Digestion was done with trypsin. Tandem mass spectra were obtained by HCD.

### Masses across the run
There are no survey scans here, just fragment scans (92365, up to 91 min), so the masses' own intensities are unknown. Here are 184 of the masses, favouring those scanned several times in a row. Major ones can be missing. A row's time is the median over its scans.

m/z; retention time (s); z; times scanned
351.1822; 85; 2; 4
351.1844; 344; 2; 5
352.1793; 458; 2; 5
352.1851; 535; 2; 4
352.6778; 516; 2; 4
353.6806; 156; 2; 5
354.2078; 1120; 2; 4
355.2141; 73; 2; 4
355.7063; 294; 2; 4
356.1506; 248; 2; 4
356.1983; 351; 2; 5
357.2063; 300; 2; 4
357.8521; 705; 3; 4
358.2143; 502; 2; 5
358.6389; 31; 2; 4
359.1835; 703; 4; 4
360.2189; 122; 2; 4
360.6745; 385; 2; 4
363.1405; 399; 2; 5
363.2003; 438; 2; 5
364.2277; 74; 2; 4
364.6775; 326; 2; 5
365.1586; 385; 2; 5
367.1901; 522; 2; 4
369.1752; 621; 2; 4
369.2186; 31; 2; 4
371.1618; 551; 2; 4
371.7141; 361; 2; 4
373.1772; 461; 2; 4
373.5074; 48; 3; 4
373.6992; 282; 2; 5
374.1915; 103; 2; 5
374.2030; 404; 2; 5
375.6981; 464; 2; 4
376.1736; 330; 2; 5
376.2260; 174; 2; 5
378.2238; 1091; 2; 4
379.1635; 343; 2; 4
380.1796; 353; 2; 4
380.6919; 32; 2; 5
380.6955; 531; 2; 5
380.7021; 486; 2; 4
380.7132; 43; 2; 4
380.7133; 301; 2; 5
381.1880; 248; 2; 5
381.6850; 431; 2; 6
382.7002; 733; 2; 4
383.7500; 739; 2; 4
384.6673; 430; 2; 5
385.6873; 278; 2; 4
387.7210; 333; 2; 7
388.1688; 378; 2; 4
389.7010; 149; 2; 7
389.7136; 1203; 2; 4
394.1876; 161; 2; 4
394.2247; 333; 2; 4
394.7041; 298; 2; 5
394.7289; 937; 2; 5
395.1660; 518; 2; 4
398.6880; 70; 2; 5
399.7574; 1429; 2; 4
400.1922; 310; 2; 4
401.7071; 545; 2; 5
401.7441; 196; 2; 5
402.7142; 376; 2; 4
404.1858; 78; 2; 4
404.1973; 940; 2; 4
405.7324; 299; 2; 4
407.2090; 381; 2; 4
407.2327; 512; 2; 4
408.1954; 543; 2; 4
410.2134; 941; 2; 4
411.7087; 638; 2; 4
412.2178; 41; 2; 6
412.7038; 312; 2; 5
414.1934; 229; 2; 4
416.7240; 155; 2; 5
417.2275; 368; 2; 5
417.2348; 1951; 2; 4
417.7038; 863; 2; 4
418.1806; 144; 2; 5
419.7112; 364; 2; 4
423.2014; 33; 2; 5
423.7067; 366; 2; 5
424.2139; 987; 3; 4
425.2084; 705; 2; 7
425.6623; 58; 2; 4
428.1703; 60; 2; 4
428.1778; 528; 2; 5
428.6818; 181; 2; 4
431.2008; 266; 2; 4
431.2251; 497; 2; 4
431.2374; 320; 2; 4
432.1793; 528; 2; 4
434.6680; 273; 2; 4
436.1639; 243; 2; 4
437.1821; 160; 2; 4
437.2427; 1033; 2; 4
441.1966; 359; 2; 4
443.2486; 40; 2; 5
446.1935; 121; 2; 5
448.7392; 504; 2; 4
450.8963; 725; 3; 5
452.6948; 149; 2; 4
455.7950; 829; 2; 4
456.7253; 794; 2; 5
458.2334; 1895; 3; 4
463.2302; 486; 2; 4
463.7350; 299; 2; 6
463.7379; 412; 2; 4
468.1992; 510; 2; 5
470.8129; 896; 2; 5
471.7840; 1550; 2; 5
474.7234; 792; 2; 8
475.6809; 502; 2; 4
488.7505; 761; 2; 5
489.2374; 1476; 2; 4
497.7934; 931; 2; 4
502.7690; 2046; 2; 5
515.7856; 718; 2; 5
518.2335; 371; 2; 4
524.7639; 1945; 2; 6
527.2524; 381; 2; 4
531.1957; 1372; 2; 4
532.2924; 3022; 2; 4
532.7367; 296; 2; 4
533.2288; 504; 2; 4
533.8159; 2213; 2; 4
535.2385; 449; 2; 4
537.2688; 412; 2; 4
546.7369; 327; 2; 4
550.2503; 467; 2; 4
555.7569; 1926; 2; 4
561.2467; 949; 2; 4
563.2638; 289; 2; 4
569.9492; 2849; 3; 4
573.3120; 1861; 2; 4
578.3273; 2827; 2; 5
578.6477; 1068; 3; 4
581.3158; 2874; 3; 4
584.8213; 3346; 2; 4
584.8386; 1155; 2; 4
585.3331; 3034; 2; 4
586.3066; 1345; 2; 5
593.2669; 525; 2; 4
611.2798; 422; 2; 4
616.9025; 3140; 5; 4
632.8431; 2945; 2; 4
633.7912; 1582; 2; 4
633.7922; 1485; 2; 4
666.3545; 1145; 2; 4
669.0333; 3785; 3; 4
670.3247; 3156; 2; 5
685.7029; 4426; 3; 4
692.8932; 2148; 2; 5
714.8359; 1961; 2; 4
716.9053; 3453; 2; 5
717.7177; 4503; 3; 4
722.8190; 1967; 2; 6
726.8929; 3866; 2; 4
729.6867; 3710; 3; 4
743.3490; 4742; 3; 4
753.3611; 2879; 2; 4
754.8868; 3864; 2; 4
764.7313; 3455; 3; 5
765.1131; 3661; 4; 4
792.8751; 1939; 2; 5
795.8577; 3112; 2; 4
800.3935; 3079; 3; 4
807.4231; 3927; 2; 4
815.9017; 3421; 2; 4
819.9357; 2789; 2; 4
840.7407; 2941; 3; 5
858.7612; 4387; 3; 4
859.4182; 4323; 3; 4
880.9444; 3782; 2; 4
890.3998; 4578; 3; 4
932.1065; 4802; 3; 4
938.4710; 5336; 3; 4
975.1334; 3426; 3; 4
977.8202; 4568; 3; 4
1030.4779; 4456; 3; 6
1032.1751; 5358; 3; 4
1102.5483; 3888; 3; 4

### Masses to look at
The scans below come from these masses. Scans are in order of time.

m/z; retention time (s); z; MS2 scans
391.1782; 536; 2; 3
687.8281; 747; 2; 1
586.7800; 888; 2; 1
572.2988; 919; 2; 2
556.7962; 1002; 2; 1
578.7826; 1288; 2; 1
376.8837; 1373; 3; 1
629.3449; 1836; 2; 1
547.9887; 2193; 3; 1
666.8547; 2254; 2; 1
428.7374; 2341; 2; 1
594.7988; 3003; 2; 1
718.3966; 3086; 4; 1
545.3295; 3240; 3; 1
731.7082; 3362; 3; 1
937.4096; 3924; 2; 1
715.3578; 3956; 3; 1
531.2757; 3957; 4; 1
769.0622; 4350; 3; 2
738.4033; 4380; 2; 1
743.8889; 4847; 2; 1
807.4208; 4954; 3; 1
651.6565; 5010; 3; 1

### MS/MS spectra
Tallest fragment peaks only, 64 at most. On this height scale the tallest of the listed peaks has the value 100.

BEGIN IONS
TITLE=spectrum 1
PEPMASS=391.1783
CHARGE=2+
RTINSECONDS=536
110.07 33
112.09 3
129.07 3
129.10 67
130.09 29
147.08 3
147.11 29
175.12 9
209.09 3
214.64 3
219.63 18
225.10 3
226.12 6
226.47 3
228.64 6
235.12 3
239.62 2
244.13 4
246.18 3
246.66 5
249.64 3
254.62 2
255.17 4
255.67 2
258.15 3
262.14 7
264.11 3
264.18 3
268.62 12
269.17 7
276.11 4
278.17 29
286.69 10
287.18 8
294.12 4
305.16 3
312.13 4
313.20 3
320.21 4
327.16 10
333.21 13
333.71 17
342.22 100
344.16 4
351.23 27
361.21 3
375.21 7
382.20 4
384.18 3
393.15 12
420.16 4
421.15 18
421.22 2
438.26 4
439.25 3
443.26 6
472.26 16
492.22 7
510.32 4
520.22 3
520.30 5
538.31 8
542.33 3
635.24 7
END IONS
Fragment matches:
147.11,y1 +K
262.14,y2 +D
361.21,y3 +V
249.64,y4^2 +H
421.15,b4
520.22,b5 +V
635.24,b6 +D
129.10,y1-H2O
130.09,y1-NH3
244.13,y2-H2O
393.15,a4
492.22,a5
110.07,H immonium
Proposed peptide: (-17.03)-QDGHVDK, 0.55; or something else, 0.45

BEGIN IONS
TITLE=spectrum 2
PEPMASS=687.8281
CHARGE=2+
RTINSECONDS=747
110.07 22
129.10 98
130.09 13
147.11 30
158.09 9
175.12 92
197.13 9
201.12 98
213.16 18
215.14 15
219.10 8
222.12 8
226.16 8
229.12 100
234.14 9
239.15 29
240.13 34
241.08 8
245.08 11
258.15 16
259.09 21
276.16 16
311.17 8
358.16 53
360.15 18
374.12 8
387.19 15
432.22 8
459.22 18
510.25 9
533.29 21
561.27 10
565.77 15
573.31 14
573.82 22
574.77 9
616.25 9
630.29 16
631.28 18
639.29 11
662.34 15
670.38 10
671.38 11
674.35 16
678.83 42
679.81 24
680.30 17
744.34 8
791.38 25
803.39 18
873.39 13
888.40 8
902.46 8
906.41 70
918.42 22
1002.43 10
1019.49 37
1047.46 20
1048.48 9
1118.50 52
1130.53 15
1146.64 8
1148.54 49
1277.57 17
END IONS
Fragment matches:
175.12,y1 +R
432.22,y3 +QE
561.27,y4 +E
674.35,y5 +I
803.39,y6 +E
918.42,y7 +D
1047.46,y8 +E
1118.50,y9 +A
158.09,y1-NH3
239.15,b2-H2O
240.13,b2-NH3
311.17,b3-NH3
678.83,precursor-H2O^2
374.12,int EDE
Proposed peptide: QKAEDEIEQER, 0.99
Probable second peptide in the scan: VEEIDEEKEEK, charge 2, m/z 688.82; its peaks: y1 147.11, b2 229.12, y2 276.16, b3 358.16, y4 533.29, y5 662.34, y6 791.38, y7 906.41, y8 1019.49, y9 1148.54, y10 1277.57

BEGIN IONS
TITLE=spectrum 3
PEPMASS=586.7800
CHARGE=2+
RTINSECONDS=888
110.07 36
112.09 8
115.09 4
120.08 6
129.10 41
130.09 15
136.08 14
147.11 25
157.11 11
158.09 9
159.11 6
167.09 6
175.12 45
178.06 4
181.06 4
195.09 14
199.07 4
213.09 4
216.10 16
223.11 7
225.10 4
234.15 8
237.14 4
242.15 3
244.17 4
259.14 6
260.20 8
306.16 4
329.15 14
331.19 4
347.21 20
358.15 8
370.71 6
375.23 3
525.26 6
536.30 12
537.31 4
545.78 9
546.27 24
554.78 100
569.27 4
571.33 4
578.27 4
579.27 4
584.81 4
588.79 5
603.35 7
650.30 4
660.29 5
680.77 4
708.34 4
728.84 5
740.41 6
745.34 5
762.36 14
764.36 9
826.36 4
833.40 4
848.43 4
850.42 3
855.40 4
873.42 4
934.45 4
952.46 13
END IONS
Fragment matches:
175.12,y1 +R
347.21,y3 +AT
826.36,b6
157.11,y1-H2O
158.09,y1-NH3
259.14,y2-NH3
223.11,y4-NH3^2
855.40,y7-CH4SO
952.46,y8-CH4SO
237.14,b2-NH3
762.36,b6-CH4SO
833.40,b7-CH4SO
934.45,b8-CH4SO
554.78,precursor-CH4SO^2
578.27,precursor-NH3^2
112.09,R-NH3 immonium
120.08,F immonium
136.08,Y immonium
Proposed peptide: RPFYM(+15.99)DATR, 0.90

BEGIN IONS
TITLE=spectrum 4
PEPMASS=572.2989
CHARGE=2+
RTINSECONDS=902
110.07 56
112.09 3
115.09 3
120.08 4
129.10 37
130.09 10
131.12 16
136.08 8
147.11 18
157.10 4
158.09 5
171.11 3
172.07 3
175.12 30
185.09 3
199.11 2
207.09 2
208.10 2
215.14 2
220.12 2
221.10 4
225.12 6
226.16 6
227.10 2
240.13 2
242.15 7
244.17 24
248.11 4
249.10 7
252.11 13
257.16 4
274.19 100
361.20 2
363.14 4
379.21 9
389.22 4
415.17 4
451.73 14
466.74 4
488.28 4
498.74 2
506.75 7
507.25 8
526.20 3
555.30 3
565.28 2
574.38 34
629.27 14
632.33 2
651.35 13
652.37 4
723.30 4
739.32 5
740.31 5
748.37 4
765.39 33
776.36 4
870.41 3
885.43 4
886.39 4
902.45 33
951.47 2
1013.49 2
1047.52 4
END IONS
Fragment matches:
175.12,y1 +R
274.19,y2 +V
389.22,y3 +D
488.28,y4 +V
651.35,y5 +Y
765.39,y6 +N
902.45,y7 +H
451.73,y7^2
242.15,b2 +IQ
379.21,b3 +H
870.41,b7
158.09,y1-NH3
257.16,y2-NH3
748.37,y6-NH3
1013.49,y8-NH3
506.75,y8-H2O^2
507.25,y8-NH3^2
225.12,b2-NH3
361.20,b3-H2O
951.47,b8-H2O
252.11,int HN
415.17,int HNY
110.07,H immonium
112.09,R-NH3 immonium
136.08,Y immonium
Proposed peptide: IQHNYVDVR, 0.99

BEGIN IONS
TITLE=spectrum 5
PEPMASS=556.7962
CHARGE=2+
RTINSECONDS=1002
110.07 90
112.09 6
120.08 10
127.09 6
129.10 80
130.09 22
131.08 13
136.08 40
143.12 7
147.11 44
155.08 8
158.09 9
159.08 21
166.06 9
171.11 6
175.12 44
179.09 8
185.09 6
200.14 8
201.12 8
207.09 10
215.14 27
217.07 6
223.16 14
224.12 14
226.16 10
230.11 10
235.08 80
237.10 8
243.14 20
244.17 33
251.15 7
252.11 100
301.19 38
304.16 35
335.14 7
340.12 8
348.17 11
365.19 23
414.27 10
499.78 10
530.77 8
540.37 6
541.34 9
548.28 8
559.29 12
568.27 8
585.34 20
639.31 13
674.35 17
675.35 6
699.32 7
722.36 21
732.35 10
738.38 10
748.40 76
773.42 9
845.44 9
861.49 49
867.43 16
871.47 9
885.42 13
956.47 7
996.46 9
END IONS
Fragment matches:
147.11,y1 +K
244.17,y2 +P
301.19,y3 +G
414.27,y4 +L
585.34,y6 +GN
748.40,y7 +Y
861.49,y8 +I
499.78,y9^2 +H
252.11,b2 +NH
365.19,b3 +I
129.10,y1-H2O
130.09,y1-NH3
226.16,y2-H2O
235.08,b2-NH3
348.17,b3-NH3
224.12,a2
548.28,precursor-NH3^2
127.09,int GP-CO
143.12,int LG-CO
155.08,int GP
171.11,int LG
223.16,int HI-CO
251.15,int HI
335.14,int YGN
110.07,H immonium
136.08,Y immonium
Proposed peptide: NHIYGNLGPK, 0.99

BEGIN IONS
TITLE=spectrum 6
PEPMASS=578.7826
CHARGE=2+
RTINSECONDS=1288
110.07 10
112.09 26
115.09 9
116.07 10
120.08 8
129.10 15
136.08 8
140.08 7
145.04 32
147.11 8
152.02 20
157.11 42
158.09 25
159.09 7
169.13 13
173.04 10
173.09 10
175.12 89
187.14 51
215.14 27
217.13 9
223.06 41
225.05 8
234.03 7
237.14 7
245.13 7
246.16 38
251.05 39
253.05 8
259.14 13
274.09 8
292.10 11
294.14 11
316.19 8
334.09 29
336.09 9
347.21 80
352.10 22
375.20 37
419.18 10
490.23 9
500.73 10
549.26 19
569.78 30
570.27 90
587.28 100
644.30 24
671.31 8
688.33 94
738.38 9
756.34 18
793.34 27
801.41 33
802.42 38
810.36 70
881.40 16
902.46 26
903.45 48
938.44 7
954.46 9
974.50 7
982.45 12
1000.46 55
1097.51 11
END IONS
Compared with scan 3, this peptide measures about 15.99 Da lighter. Recurring here: that scan's y1 and y3. Shifted by that mass: that scan's b6 to 810.36.
Fragment matches:
175.12,y1 +R
347.21,y3 +AT
756.34,y6 +YMD
1000.46,y8 +PF
500.73,y8^2
810.36,b6
881.40,b7 +A
982.45,b8 +T
157.11,y1-H2O
158.09,y1-NH3
259.14,y2-NH3
237.14,b2-NH3
793.34,b6-NH3
954.46,a8
569.78,precursor-H2O^2
570.27,precursor-NH3^2
112.09,R-NH3 immonium
120.08,F immonium
136.08,Y immonium
Proposed peptide: RPFYMDATR, 0.99

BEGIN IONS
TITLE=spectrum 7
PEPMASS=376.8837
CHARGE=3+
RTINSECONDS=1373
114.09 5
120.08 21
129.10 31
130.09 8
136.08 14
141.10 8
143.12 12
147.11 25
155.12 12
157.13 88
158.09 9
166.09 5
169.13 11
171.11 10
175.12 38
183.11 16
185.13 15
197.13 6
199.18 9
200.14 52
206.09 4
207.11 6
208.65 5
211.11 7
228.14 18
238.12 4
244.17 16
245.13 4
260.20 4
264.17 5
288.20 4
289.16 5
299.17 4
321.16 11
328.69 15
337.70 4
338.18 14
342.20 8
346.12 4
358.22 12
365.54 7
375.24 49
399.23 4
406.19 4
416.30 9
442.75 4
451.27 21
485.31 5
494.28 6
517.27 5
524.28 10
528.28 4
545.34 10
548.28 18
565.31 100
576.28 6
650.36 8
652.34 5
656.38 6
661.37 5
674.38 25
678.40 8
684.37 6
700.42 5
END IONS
Fragment matches: no assignments
Proposed peptide: none found

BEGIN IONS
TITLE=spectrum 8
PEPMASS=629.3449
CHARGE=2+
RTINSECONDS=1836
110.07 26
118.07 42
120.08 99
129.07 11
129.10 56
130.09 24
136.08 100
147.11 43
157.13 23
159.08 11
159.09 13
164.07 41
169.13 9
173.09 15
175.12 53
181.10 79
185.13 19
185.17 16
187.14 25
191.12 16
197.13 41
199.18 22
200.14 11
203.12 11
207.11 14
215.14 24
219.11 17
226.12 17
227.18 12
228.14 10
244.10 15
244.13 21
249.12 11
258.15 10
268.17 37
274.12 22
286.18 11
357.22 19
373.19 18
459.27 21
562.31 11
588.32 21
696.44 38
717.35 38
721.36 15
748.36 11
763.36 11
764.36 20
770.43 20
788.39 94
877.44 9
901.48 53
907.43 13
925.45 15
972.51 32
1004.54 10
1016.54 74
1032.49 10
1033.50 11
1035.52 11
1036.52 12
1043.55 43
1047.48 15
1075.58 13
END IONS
Fragment matches:
175.12,y1 +R
459.27,y5
588.32,y6 +E
717.35,y7 +E
788.39,y8 +A
901.48,y9 +L
972.51,y10 +A
1043.55,y11 +A
215.14,b2 +LT
286.18,b3 +A
357.22,b4 +A
197.13,b2-H2O
268.17,b3-H2O
187.14,a2
226.12,int TAA-H2O
228.14,int AGV
244.13,int TAA
Proposed peptide: LTAALAEEGAGVR, 0.99

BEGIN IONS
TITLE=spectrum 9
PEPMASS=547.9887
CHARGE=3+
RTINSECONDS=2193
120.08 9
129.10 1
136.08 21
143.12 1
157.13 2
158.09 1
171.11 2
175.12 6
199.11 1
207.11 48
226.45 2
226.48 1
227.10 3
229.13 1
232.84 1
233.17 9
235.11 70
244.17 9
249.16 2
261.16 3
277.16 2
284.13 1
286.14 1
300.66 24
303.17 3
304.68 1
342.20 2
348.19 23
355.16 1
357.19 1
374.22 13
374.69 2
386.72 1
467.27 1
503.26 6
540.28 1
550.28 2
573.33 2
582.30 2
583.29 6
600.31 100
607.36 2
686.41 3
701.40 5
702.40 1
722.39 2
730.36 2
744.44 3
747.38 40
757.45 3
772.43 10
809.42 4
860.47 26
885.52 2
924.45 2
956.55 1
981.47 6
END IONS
Fragment matches:
244.17,y2 +PK
573.33,y5 +TEV
686.41,y6 +L
757.45,y7 +A
701.40,b7
772.43,b8 +A
386.72,b8^2
885.52,b9 +L
956.55,b10 +A
129.10,y1-H2O
342.20,b7-H2O^2
744.44,a8
Proposed peptide: RIVSSTGALALTEVPK, 0.90
Probable second peptide in the scan: AYLFPEGAAR, charge 2, m/z 547.78; its peaks: y1 175.12, b2 235.11, b3 348.19, y4 374.22, y5 503.26, y6 600.31, y7 747.38, y8 860.47

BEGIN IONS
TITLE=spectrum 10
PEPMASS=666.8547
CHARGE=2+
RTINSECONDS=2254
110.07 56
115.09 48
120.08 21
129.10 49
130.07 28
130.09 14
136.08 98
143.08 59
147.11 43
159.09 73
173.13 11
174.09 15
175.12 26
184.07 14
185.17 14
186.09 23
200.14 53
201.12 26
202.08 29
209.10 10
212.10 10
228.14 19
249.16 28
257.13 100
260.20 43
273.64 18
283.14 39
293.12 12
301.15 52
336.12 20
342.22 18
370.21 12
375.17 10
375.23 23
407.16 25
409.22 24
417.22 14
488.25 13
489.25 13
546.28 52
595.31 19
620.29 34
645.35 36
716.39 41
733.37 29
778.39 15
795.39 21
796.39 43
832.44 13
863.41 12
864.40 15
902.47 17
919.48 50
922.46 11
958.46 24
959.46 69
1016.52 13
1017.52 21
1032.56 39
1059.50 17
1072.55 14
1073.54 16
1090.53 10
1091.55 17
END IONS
Fragment matches:
147.11,y1 +K
620.29,y5
733.37,y6 +I
832.44,y7 +V
919.48,y8 +S
1032.56,y9 +I
202.08,b2 +NS
301.15,b3 +V
129.10,y1-H2O
130.09,y1-NH3
184.07,b2-H2O
283.14,b3-H2O
174.09,a2
Proposed peptide: NSVISVISQEEK, 0.99

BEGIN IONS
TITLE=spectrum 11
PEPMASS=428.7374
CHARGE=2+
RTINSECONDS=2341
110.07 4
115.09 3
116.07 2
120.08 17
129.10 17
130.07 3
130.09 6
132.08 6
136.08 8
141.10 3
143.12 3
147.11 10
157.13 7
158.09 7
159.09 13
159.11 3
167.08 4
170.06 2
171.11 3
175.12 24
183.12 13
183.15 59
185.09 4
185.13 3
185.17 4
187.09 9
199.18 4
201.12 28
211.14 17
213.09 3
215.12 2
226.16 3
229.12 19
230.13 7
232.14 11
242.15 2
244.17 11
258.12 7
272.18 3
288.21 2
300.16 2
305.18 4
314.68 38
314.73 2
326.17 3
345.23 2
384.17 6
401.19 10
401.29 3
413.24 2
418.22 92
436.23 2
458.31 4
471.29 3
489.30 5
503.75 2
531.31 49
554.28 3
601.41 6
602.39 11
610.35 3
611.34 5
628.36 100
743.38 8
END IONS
Fragment matches:
175.12,y1 +R
232.14,y2 +G
418.22,y3 +W
531.31,y4 +I
628.36,y5 +P
314.68,y5^2
743.38,y6 +D
229.12,b2 +ID
326.17,b3 +P
158.09,y1-NH3
215.12,y2-NH3
401.19,y3-NH3
611.34,y5-NH3
201.12,a2
183.15,int PI-CO
185.09,int DP-CO
211.14,int PI
213.09,int DP
159.09,W immonium
Proposed peptide: IDPIWGR, 0.95

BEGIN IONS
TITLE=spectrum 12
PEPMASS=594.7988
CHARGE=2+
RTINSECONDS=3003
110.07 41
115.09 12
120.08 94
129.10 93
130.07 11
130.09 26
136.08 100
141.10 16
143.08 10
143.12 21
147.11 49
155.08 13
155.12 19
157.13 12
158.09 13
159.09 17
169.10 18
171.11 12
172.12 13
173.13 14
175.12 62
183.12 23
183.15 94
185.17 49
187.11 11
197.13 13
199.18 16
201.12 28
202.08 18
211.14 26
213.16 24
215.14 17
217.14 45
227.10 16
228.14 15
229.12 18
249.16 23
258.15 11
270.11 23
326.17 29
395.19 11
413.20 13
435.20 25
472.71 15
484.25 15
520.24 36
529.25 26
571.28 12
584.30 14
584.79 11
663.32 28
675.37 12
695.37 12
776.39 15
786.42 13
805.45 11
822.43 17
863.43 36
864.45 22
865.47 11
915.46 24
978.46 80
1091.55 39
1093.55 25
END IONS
Fragment matches:
175.12,y1 +R
435.20,y3 +ME
663.32,y5 +ID
776.39,y6 +I
863.43,y7 +S
978.46,y8 +D
1091.55,y9 +L
211.14,b2 +PL
326.17,b3 +D
413.20,b4 +S
158.09,y1-NH3
395.19,b4-H2O
183.15,a2
Proposed peptide: PLDSIIDMER, 0.99

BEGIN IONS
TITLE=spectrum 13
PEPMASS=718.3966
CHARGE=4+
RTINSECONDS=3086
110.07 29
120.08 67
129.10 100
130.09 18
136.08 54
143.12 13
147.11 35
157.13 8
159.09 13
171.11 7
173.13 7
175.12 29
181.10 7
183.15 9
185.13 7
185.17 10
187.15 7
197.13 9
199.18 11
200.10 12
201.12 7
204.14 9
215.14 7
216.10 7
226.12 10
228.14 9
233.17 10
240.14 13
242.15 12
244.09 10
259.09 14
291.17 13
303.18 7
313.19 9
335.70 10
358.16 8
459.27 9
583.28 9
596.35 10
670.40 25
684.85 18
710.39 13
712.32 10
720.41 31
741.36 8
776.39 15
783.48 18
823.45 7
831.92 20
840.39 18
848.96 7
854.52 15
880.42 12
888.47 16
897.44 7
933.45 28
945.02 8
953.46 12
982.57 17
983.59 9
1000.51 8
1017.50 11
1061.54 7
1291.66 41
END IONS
Fragment matches:
147.11,y1 +K
204.14,y2 +G
291.17,y3 +S
583.28,y5 +YE
712.32,y6 +E
840.39,y7 +Q
953.46,y8 +I
1291.66,y11 +PQI
710.39,y12^2 +K
831.92,y14^2 +NE
888.47,y15^2 +I
945.02,y16^2 +L
670.40,b6
335.70,b6^2
783.48,b7 +L
854.52,b8 +A
982.57,b9 +Q
129.10,y1-H2O
130.09,y1-NH3
313.19,int AQL
136.08,Y immonium
Proposed peptide: KLTQAQLAQLINEKPQIIQEYESGK, 0.99

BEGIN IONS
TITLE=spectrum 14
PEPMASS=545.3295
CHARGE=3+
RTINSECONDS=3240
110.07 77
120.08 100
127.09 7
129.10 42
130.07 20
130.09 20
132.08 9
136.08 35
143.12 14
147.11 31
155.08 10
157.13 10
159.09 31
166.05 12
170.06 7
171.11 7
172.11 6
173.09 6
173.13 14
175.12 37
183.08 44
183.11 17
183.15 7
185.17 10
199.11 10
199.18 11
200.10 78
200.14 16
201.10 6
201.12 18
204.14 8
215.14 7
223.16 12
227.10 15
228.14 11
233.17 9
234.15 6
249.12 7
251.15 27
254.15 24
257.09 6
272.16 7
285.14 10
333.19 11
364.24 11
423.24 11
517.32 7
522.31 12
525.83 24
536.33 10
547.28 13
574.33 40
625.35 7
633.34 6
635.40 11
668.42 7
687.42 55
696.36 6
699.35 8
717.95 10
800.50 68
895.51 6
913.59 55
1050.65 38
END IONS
Fragment matches:
175.12,y1 +R
574.33,y5
687.42,y6 +I
800.50,y7 +I
913.59,y8 +L
1050.65,y9 +H
525.83,y9^2
668.42,y12^2 +TAI
717.95,y13^2 +V
200.10,b2 +AQ
183.08,b2-NH3
172.11,a2
143.12,int IG-CO
155.08,int TA-H2O
171.11,int IG
173.09,int TA
173.13,int VT-CO
183.11,int VT-H2O
200.14,int QV-CO
201.12,int VT
215.14,int TL
223.16,int IH-CO
228.14,int QV
251.15,int IH
254.15,int VTA-H2O
272.16,int VTA
364.24,int IHL
423.24,int TAIH
110.07,H immonium
Proposed peptide: AQVTAIHLIIGTLQR, 0.99

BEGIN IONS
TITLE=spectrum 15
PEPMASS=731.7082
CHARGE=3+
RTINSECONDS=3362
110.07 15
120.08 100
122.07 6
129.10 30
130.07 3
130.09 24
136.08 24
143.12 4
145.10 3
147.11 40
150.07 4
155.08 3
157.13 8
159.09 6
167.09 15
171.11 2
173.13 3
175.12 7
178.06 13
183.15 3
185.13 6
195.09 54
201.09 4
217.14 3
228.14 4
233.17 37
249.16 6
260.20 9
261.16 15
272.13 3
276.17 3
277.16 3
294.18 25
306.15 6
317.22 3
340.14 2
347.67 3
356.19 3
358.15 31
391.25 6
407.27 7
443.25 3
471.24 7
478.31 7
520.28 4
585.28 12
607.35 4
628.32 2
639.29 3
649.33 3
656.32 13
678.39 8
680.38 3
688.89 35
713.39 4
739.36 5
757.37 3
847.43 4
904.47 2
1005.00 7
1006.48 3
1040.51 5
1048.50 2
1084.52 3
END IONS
Fragment matches:
175.12,y1 +R
688.89,y11^2
847.43,y14^2 +SDD
1005.00,y17^2 +SDL
185.13,b2 +IA
157.13,a2
159.09,W immonium
Proposed peptide: IASDLSDDPPRPLIMWNPR, 0.90

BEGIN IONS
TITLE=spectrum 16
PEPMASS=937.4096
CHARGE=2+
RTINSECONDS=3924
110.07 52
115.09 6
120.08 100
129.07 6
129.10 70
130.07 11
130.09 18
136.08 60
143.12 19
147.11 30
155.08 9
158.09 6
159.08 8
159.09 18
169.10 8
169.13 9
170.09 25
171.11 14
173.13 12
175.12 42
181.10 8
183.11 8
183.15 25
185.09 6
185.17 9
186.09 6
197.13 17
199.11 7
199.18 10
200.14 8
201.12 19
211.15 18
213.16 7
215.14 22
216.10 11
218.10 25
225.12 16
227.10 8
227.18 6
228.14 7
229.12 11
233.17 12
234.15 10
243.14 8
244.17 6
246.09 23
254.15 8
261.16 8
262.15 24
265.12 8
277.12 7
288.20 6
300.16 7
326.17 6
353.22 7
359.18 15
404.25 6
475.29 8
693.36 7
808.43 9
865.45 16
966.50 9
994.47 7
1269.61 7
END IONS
Fragment matches:
147.11,y1 +K
693.36,y6
994.47,y8 +DW
129.10,y1-H2O
130.09,y1-NH3
265.12,a2
120.08,F immonium
136.08,Y immonium
159.09,W immonium
Proposed peptide: EYESEEIDWDNLGFK, 0.60; or something else, 0.40

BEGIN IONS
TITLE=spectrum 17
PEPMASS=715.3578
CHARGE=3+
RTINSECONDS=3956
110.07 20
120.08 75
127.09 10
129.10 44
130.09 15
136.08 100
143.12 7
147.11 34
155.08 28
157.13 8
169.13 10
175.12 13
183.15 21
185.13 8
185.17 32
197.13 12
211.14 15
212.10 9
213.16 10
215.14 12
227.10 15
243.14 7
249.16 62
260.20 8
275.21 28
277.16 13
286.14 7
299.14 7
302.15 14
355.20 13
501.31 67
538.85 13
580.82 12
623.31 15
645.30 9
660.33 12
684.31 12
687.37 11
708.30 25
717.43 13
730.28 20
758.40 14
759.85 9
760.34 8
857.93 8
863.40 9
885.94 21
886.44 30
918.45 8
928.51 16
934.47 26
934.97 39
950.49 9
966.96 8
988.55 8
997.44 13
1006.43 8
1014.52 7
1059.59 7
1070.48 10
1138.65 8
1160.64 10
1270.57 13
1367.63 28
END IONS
Fragment matches:
147.11,y1 +K
275.21,y2 +K
501.31,y4 +PE
687.37,y6 +AD
758.40,y7 +A
928.51,y9 +GL
1138.65,y11 +PL
885.94,y17^2
934.47,y18^2 +P
623.31,y18^3
277.16,b2 +LY
1006.43,b9
129.10,y1-H2O
130.09,y1-NH3
249.16,a2
127.09,int PG-CO
155.08,int PG
157.13,int LA-CO
183.15,int PL-CO
185.13,int LA
211.14,int PL
212.10,int PGG
227.10,int PE
299.14,int PGGS
355.20,int PEK
120.08,F immonium
136.08,Y immonium
886.44,y17^2+i
934.97,y18^2+i
Proposed peptide: LYPGGSFFDPLGLAADPEKK plus a sodium ion in place of a proton (+21.982 Da), site not determined, 0.40; or something else, 0.60

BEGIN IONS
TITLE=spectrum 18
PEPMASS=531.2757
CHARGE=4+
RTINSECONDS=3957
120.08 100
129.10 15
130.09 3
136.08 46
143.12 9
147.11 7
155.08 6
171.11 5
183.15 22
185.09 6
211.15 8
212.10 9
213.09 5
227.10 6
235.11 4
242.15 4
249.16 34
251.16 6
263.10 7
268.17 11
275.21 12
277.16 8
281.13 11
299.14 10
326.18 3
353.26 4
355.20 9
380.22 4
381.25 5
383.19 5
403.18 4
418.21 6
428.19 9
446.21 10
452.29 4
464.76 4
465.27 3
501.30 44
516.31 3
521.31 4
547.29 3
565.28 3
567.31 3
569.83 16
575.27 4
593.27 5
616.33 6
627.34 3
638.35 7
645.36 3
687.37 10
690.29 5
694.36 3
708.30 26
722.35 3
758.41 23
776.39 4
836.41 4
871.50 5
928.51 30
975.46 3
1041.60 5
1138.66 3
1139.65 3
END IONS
Fragment matches:
147.11,y1 +K
275.21,y2 +K
501.30,y4 +PE
251.16,y4^2
616.33,y5 +D
687.37,y6 +A
758.41,y7 +A
871.50,y8 +L
928.51,y9 +G
464.76,y9^2
1041.60,y10 +L
521.31,y10^2
1138.66,y11 +P
569.83,y11^2
380.22,y11^3
627.34,y12^2 +D
277.16,b2 +LY
722.35,b7
129.10,y1-H2O
130.09,y1-NH3
242.15,y4-H2O^2
249.16,a2
143.12,int LG-CO
155.08,int PG
171.11,int LG
183.15,int PL-CO
185.09,int DP-CO
211.15,int PL
212.10,int PGG
213.09,int DP
227.10,int PE
235.11,int SF
263.10,int FD
268.17,int PLG
299.14,int PGGS
355.20,int PEK
381.25,int PLGL
383.19,int DPLG
446.21,int PGGSF
452.29,int PLGLA
593.27,int PGGSFF
120.08,F immonium
136.08,Y immonium
Proposed peptide: LYPGGSFFDPLGLAADPEKK, 0.99

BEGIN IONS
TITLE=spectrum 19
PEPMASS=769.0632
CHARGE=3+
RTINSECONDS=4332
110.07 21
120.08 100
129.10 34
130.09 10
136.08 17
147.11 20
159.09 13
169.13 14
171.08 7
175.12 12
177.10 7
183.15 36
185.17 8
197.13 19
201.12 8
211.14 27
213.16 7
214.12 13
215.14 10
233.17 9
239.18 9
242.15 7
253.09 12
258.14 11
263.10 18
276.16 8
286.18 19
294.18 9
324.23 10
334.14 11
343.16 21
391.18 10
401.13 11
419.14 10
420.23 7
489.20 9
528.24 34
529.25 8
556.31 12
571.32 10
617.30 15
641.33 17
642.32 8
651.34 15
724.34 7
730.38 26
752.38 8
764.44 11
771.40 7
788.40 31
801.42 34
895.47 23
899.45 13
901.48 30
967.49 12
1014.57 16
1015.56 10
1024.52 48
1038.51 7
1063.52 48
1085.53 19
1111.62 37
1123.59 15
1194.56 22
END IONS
Fragment matches:
147.11,y1 +K
276.16,y2 +E
391.18,y3 +D
528.24,y4 +H
641.33,y5 +I
788.40,y6 +F
901.48,y7 +L
1014.57,y8 +L
1111.62,y9 +P
556.31,y9^2
617.30,b5
730.38,b6 +I
801.42,b7 +A
1063.52,b9 +FD
1194.56,b10 +M
129.10,y1-H2O
130.09,y1-NH3
258.14,y2-H2O
183.15,int PL-CO
211.14,int PL
253.09,int HD
263.10,int DF
324.23,int PLL
334.14,int AFD
489.20,int PEDF
110.07,H immonium
120.08,F immonium
Proposed peptide: KPEDFIAFDMPLLFIHDEK, 0.90

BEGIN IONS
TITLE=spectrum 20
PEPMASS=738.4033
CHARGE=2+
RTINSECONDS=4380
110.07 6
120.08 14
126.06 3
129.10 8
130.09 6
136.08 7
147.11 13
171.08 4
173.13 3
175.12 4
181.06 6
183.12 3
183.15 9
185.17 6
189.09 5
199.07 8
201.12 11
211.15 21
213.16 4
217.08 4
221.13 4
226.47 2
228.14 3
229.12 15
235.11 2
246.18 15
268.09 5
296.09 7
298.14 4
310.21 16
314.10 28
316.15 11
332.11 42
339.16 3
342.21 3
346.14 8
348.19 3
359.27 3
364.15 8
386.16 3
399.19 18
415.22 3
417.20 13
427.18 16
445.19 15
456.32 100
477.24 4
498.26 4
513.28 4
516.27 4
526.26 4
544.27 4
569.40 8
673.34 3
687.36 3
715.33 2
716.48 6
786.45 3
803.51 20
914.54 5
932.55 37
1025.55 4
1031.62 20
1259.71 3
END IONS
Fragment matches:
147.11,y1 +K
246.18,y2 +V
359.27,y3 +L
456.32,y4 +P
569.40,y5 +I
716.48,y6 +F
803.51,y7 +S
932.55,y8 +E
1031.62,y9 +V
217.08,b2 +ES
332.11,b3 +D
445.19,b4 +L
544.27,b5 +V
129.10,y1-H2O
130.09,y1-NH3
914.54,y8-H2O
199.07,b2-H2O
314.10,b3-H2O
427.18,b4-H2O
526.26,b5-H2O
189.09,a2
417.20,a4
516.27,a5
183.15,int IP-CO
185.17,int LV-CO
201.12,int DL-CO
211.15,int IP
213.16,int LV
229.12,int DL
298.14,int SDL-H2O
310.21,int PLV
316.15,int SDL
342.21,int LVE
346.14,int ESF-H2O
348.19,int SFI
364.15,int ESF
415.22,int SDLV
477.24,int ESFI
120.08,F immonium
Proposed peptide: ESDLVESFIPLVK, 0.99

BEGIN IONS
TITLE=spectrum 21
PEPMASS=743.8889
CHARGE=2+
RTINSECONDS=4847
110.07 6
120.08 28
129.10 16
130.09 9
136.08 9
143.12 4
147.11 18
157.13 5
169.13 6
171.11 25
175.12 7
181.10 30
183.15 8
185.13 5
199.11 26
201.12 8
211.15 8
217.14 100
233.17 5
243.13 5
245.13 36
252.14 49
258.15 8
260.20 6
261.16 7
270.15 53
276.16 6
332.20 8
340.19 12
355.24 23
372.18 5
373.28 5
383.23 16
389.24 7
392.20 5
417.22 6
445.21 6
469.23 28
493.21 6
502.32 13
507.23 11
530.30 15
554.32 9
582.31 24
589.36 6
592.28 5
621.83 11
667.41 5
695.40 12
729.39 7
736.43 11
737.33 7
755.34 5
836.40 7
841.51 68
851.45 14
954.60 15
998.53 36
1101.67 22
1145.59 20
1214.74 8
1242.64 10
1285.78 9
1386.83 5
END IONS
Fragment matches:
147.11,y1 +K
276.16,y2 +E
389.24,y3 +I
589.36,y5 +TV
736.43,y6 +F
851.45,y7 +D
998.53,y8 +F
1145.59,y9 +F
1242.64,y10 +P
621.83,y10^2
245.13,b2 +MI
129.10,y1-H2O
130.09,y1-NH3
258.15,y2-H2O
217.14,a2
392.20,int PFF
507.23,int PFFD
755.34,int PFFDFT
120.08,F immonium
Proposed peptide: MIPFFDFTVIEK, 0.99

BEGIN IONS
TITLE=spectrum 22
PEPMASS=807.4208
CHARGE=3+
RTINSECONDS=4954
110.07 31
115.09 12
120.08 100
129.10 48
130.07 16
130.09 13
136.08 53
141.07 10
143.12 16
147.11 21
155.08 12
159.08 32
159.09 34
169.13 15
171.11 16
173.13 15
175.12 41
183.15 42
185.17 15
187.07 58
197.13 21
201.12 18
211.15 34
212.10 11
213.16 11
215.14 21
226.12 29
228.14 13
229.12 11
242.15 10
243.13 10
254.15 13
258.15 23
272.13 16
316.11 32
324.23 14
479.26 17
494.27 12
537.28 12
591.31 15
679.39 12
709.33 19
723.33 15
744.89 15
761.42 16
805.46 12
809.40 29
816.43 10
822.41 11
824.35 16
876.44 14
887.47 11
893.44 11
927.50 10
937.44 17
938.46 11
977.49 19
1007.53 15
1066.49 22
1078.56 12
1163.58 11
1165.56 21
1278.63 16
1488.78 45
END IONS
Fragment matches: no assignments
Proposed peptide: no reliable match

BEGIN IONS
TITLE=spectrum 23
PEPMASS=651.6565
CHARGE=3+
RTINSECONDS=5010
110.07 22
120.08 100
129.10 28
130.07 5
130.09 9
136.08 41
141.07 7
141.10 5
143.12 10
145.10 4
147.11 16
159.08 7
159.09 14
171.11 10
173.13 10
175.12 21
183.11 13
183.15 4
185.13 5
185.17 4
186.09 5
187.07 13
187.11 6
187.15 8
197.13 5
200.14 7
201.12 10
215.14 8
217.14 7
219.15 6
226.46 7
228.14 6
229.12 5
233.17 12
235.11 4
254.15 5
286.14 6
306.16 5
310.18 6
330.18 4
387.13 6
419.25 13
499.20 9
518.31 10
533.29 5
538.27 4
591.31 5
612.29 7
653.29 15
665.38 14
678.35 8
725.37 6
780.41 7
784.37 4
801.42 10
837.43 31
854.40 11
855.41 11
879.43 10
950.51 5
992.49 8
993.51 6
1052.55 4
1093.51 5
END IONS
Fragment matches:
175.12,y1 +R
306.16,y2 +M
419.25,y3 +I
518.31,y4 +V
665.38,y5 +F
780.41,y6 +D
837.43,y7 +G
950.51,y8 +L
187.07,b2 +GE
286.14,b3 +V
159.08,a2
120.08,F immonium
159.09,W immonium
Proposed peptide: GEVSWNLDTLGDFVIMR picked at isotope +1, 0.90; or GEVSWN(+0.98)LDTLGDFVIMR, 0.10
Deamidation and a 13C precursor both add about 1 Da.

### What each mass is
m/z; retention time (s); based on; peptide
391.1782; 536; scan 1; (-17.03)-QDGHVDK (uncertain)
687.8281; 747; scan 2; QKAEDEIEQER
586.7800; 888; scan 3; RPFYM(+15.99)DATR
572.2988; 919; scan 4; IQHNYVDVR
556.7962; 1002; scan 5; NHIYGNLGPK
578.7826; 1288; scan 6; RPFYMDATR
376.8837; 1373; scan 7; unknown
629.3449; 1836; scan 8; LTAALAEEGAGVR
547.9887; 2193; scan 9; RIVSSTGALALTEVPK
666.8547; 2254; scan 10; NSVISVISQEEK
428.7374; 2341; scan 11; IDPIWGR
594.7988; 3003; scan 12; PLDSIIDMER
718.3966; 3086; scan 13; KLTQAQLAQLINEKPQIIQEYESGK
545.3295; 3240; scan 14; AQVTAIHLIIGTLQR
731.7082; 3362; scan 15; IASDLSDDPPRPLIMWNPR
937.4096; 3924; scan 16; EYESEEIDWDNLGFK (uncertain)
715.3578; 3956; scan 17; LYPGGSFFDPLGLAADPEKK + a sodium ion in place of a proton (+21.982 Da) (site open) (only a guess)
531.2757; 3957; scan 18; LYPGGSFFDPLGLAADPEKK
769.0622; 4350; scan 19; KPEDFIAFDMPLLFIHDEK
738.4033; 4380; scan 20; ESDLVESFIPLVK
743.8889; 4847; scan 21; MIPFFDFTVIEK
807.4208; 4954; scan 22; unknown
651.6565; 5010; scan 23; GEVSWNLDTLGDFVIMR picked at isotope +1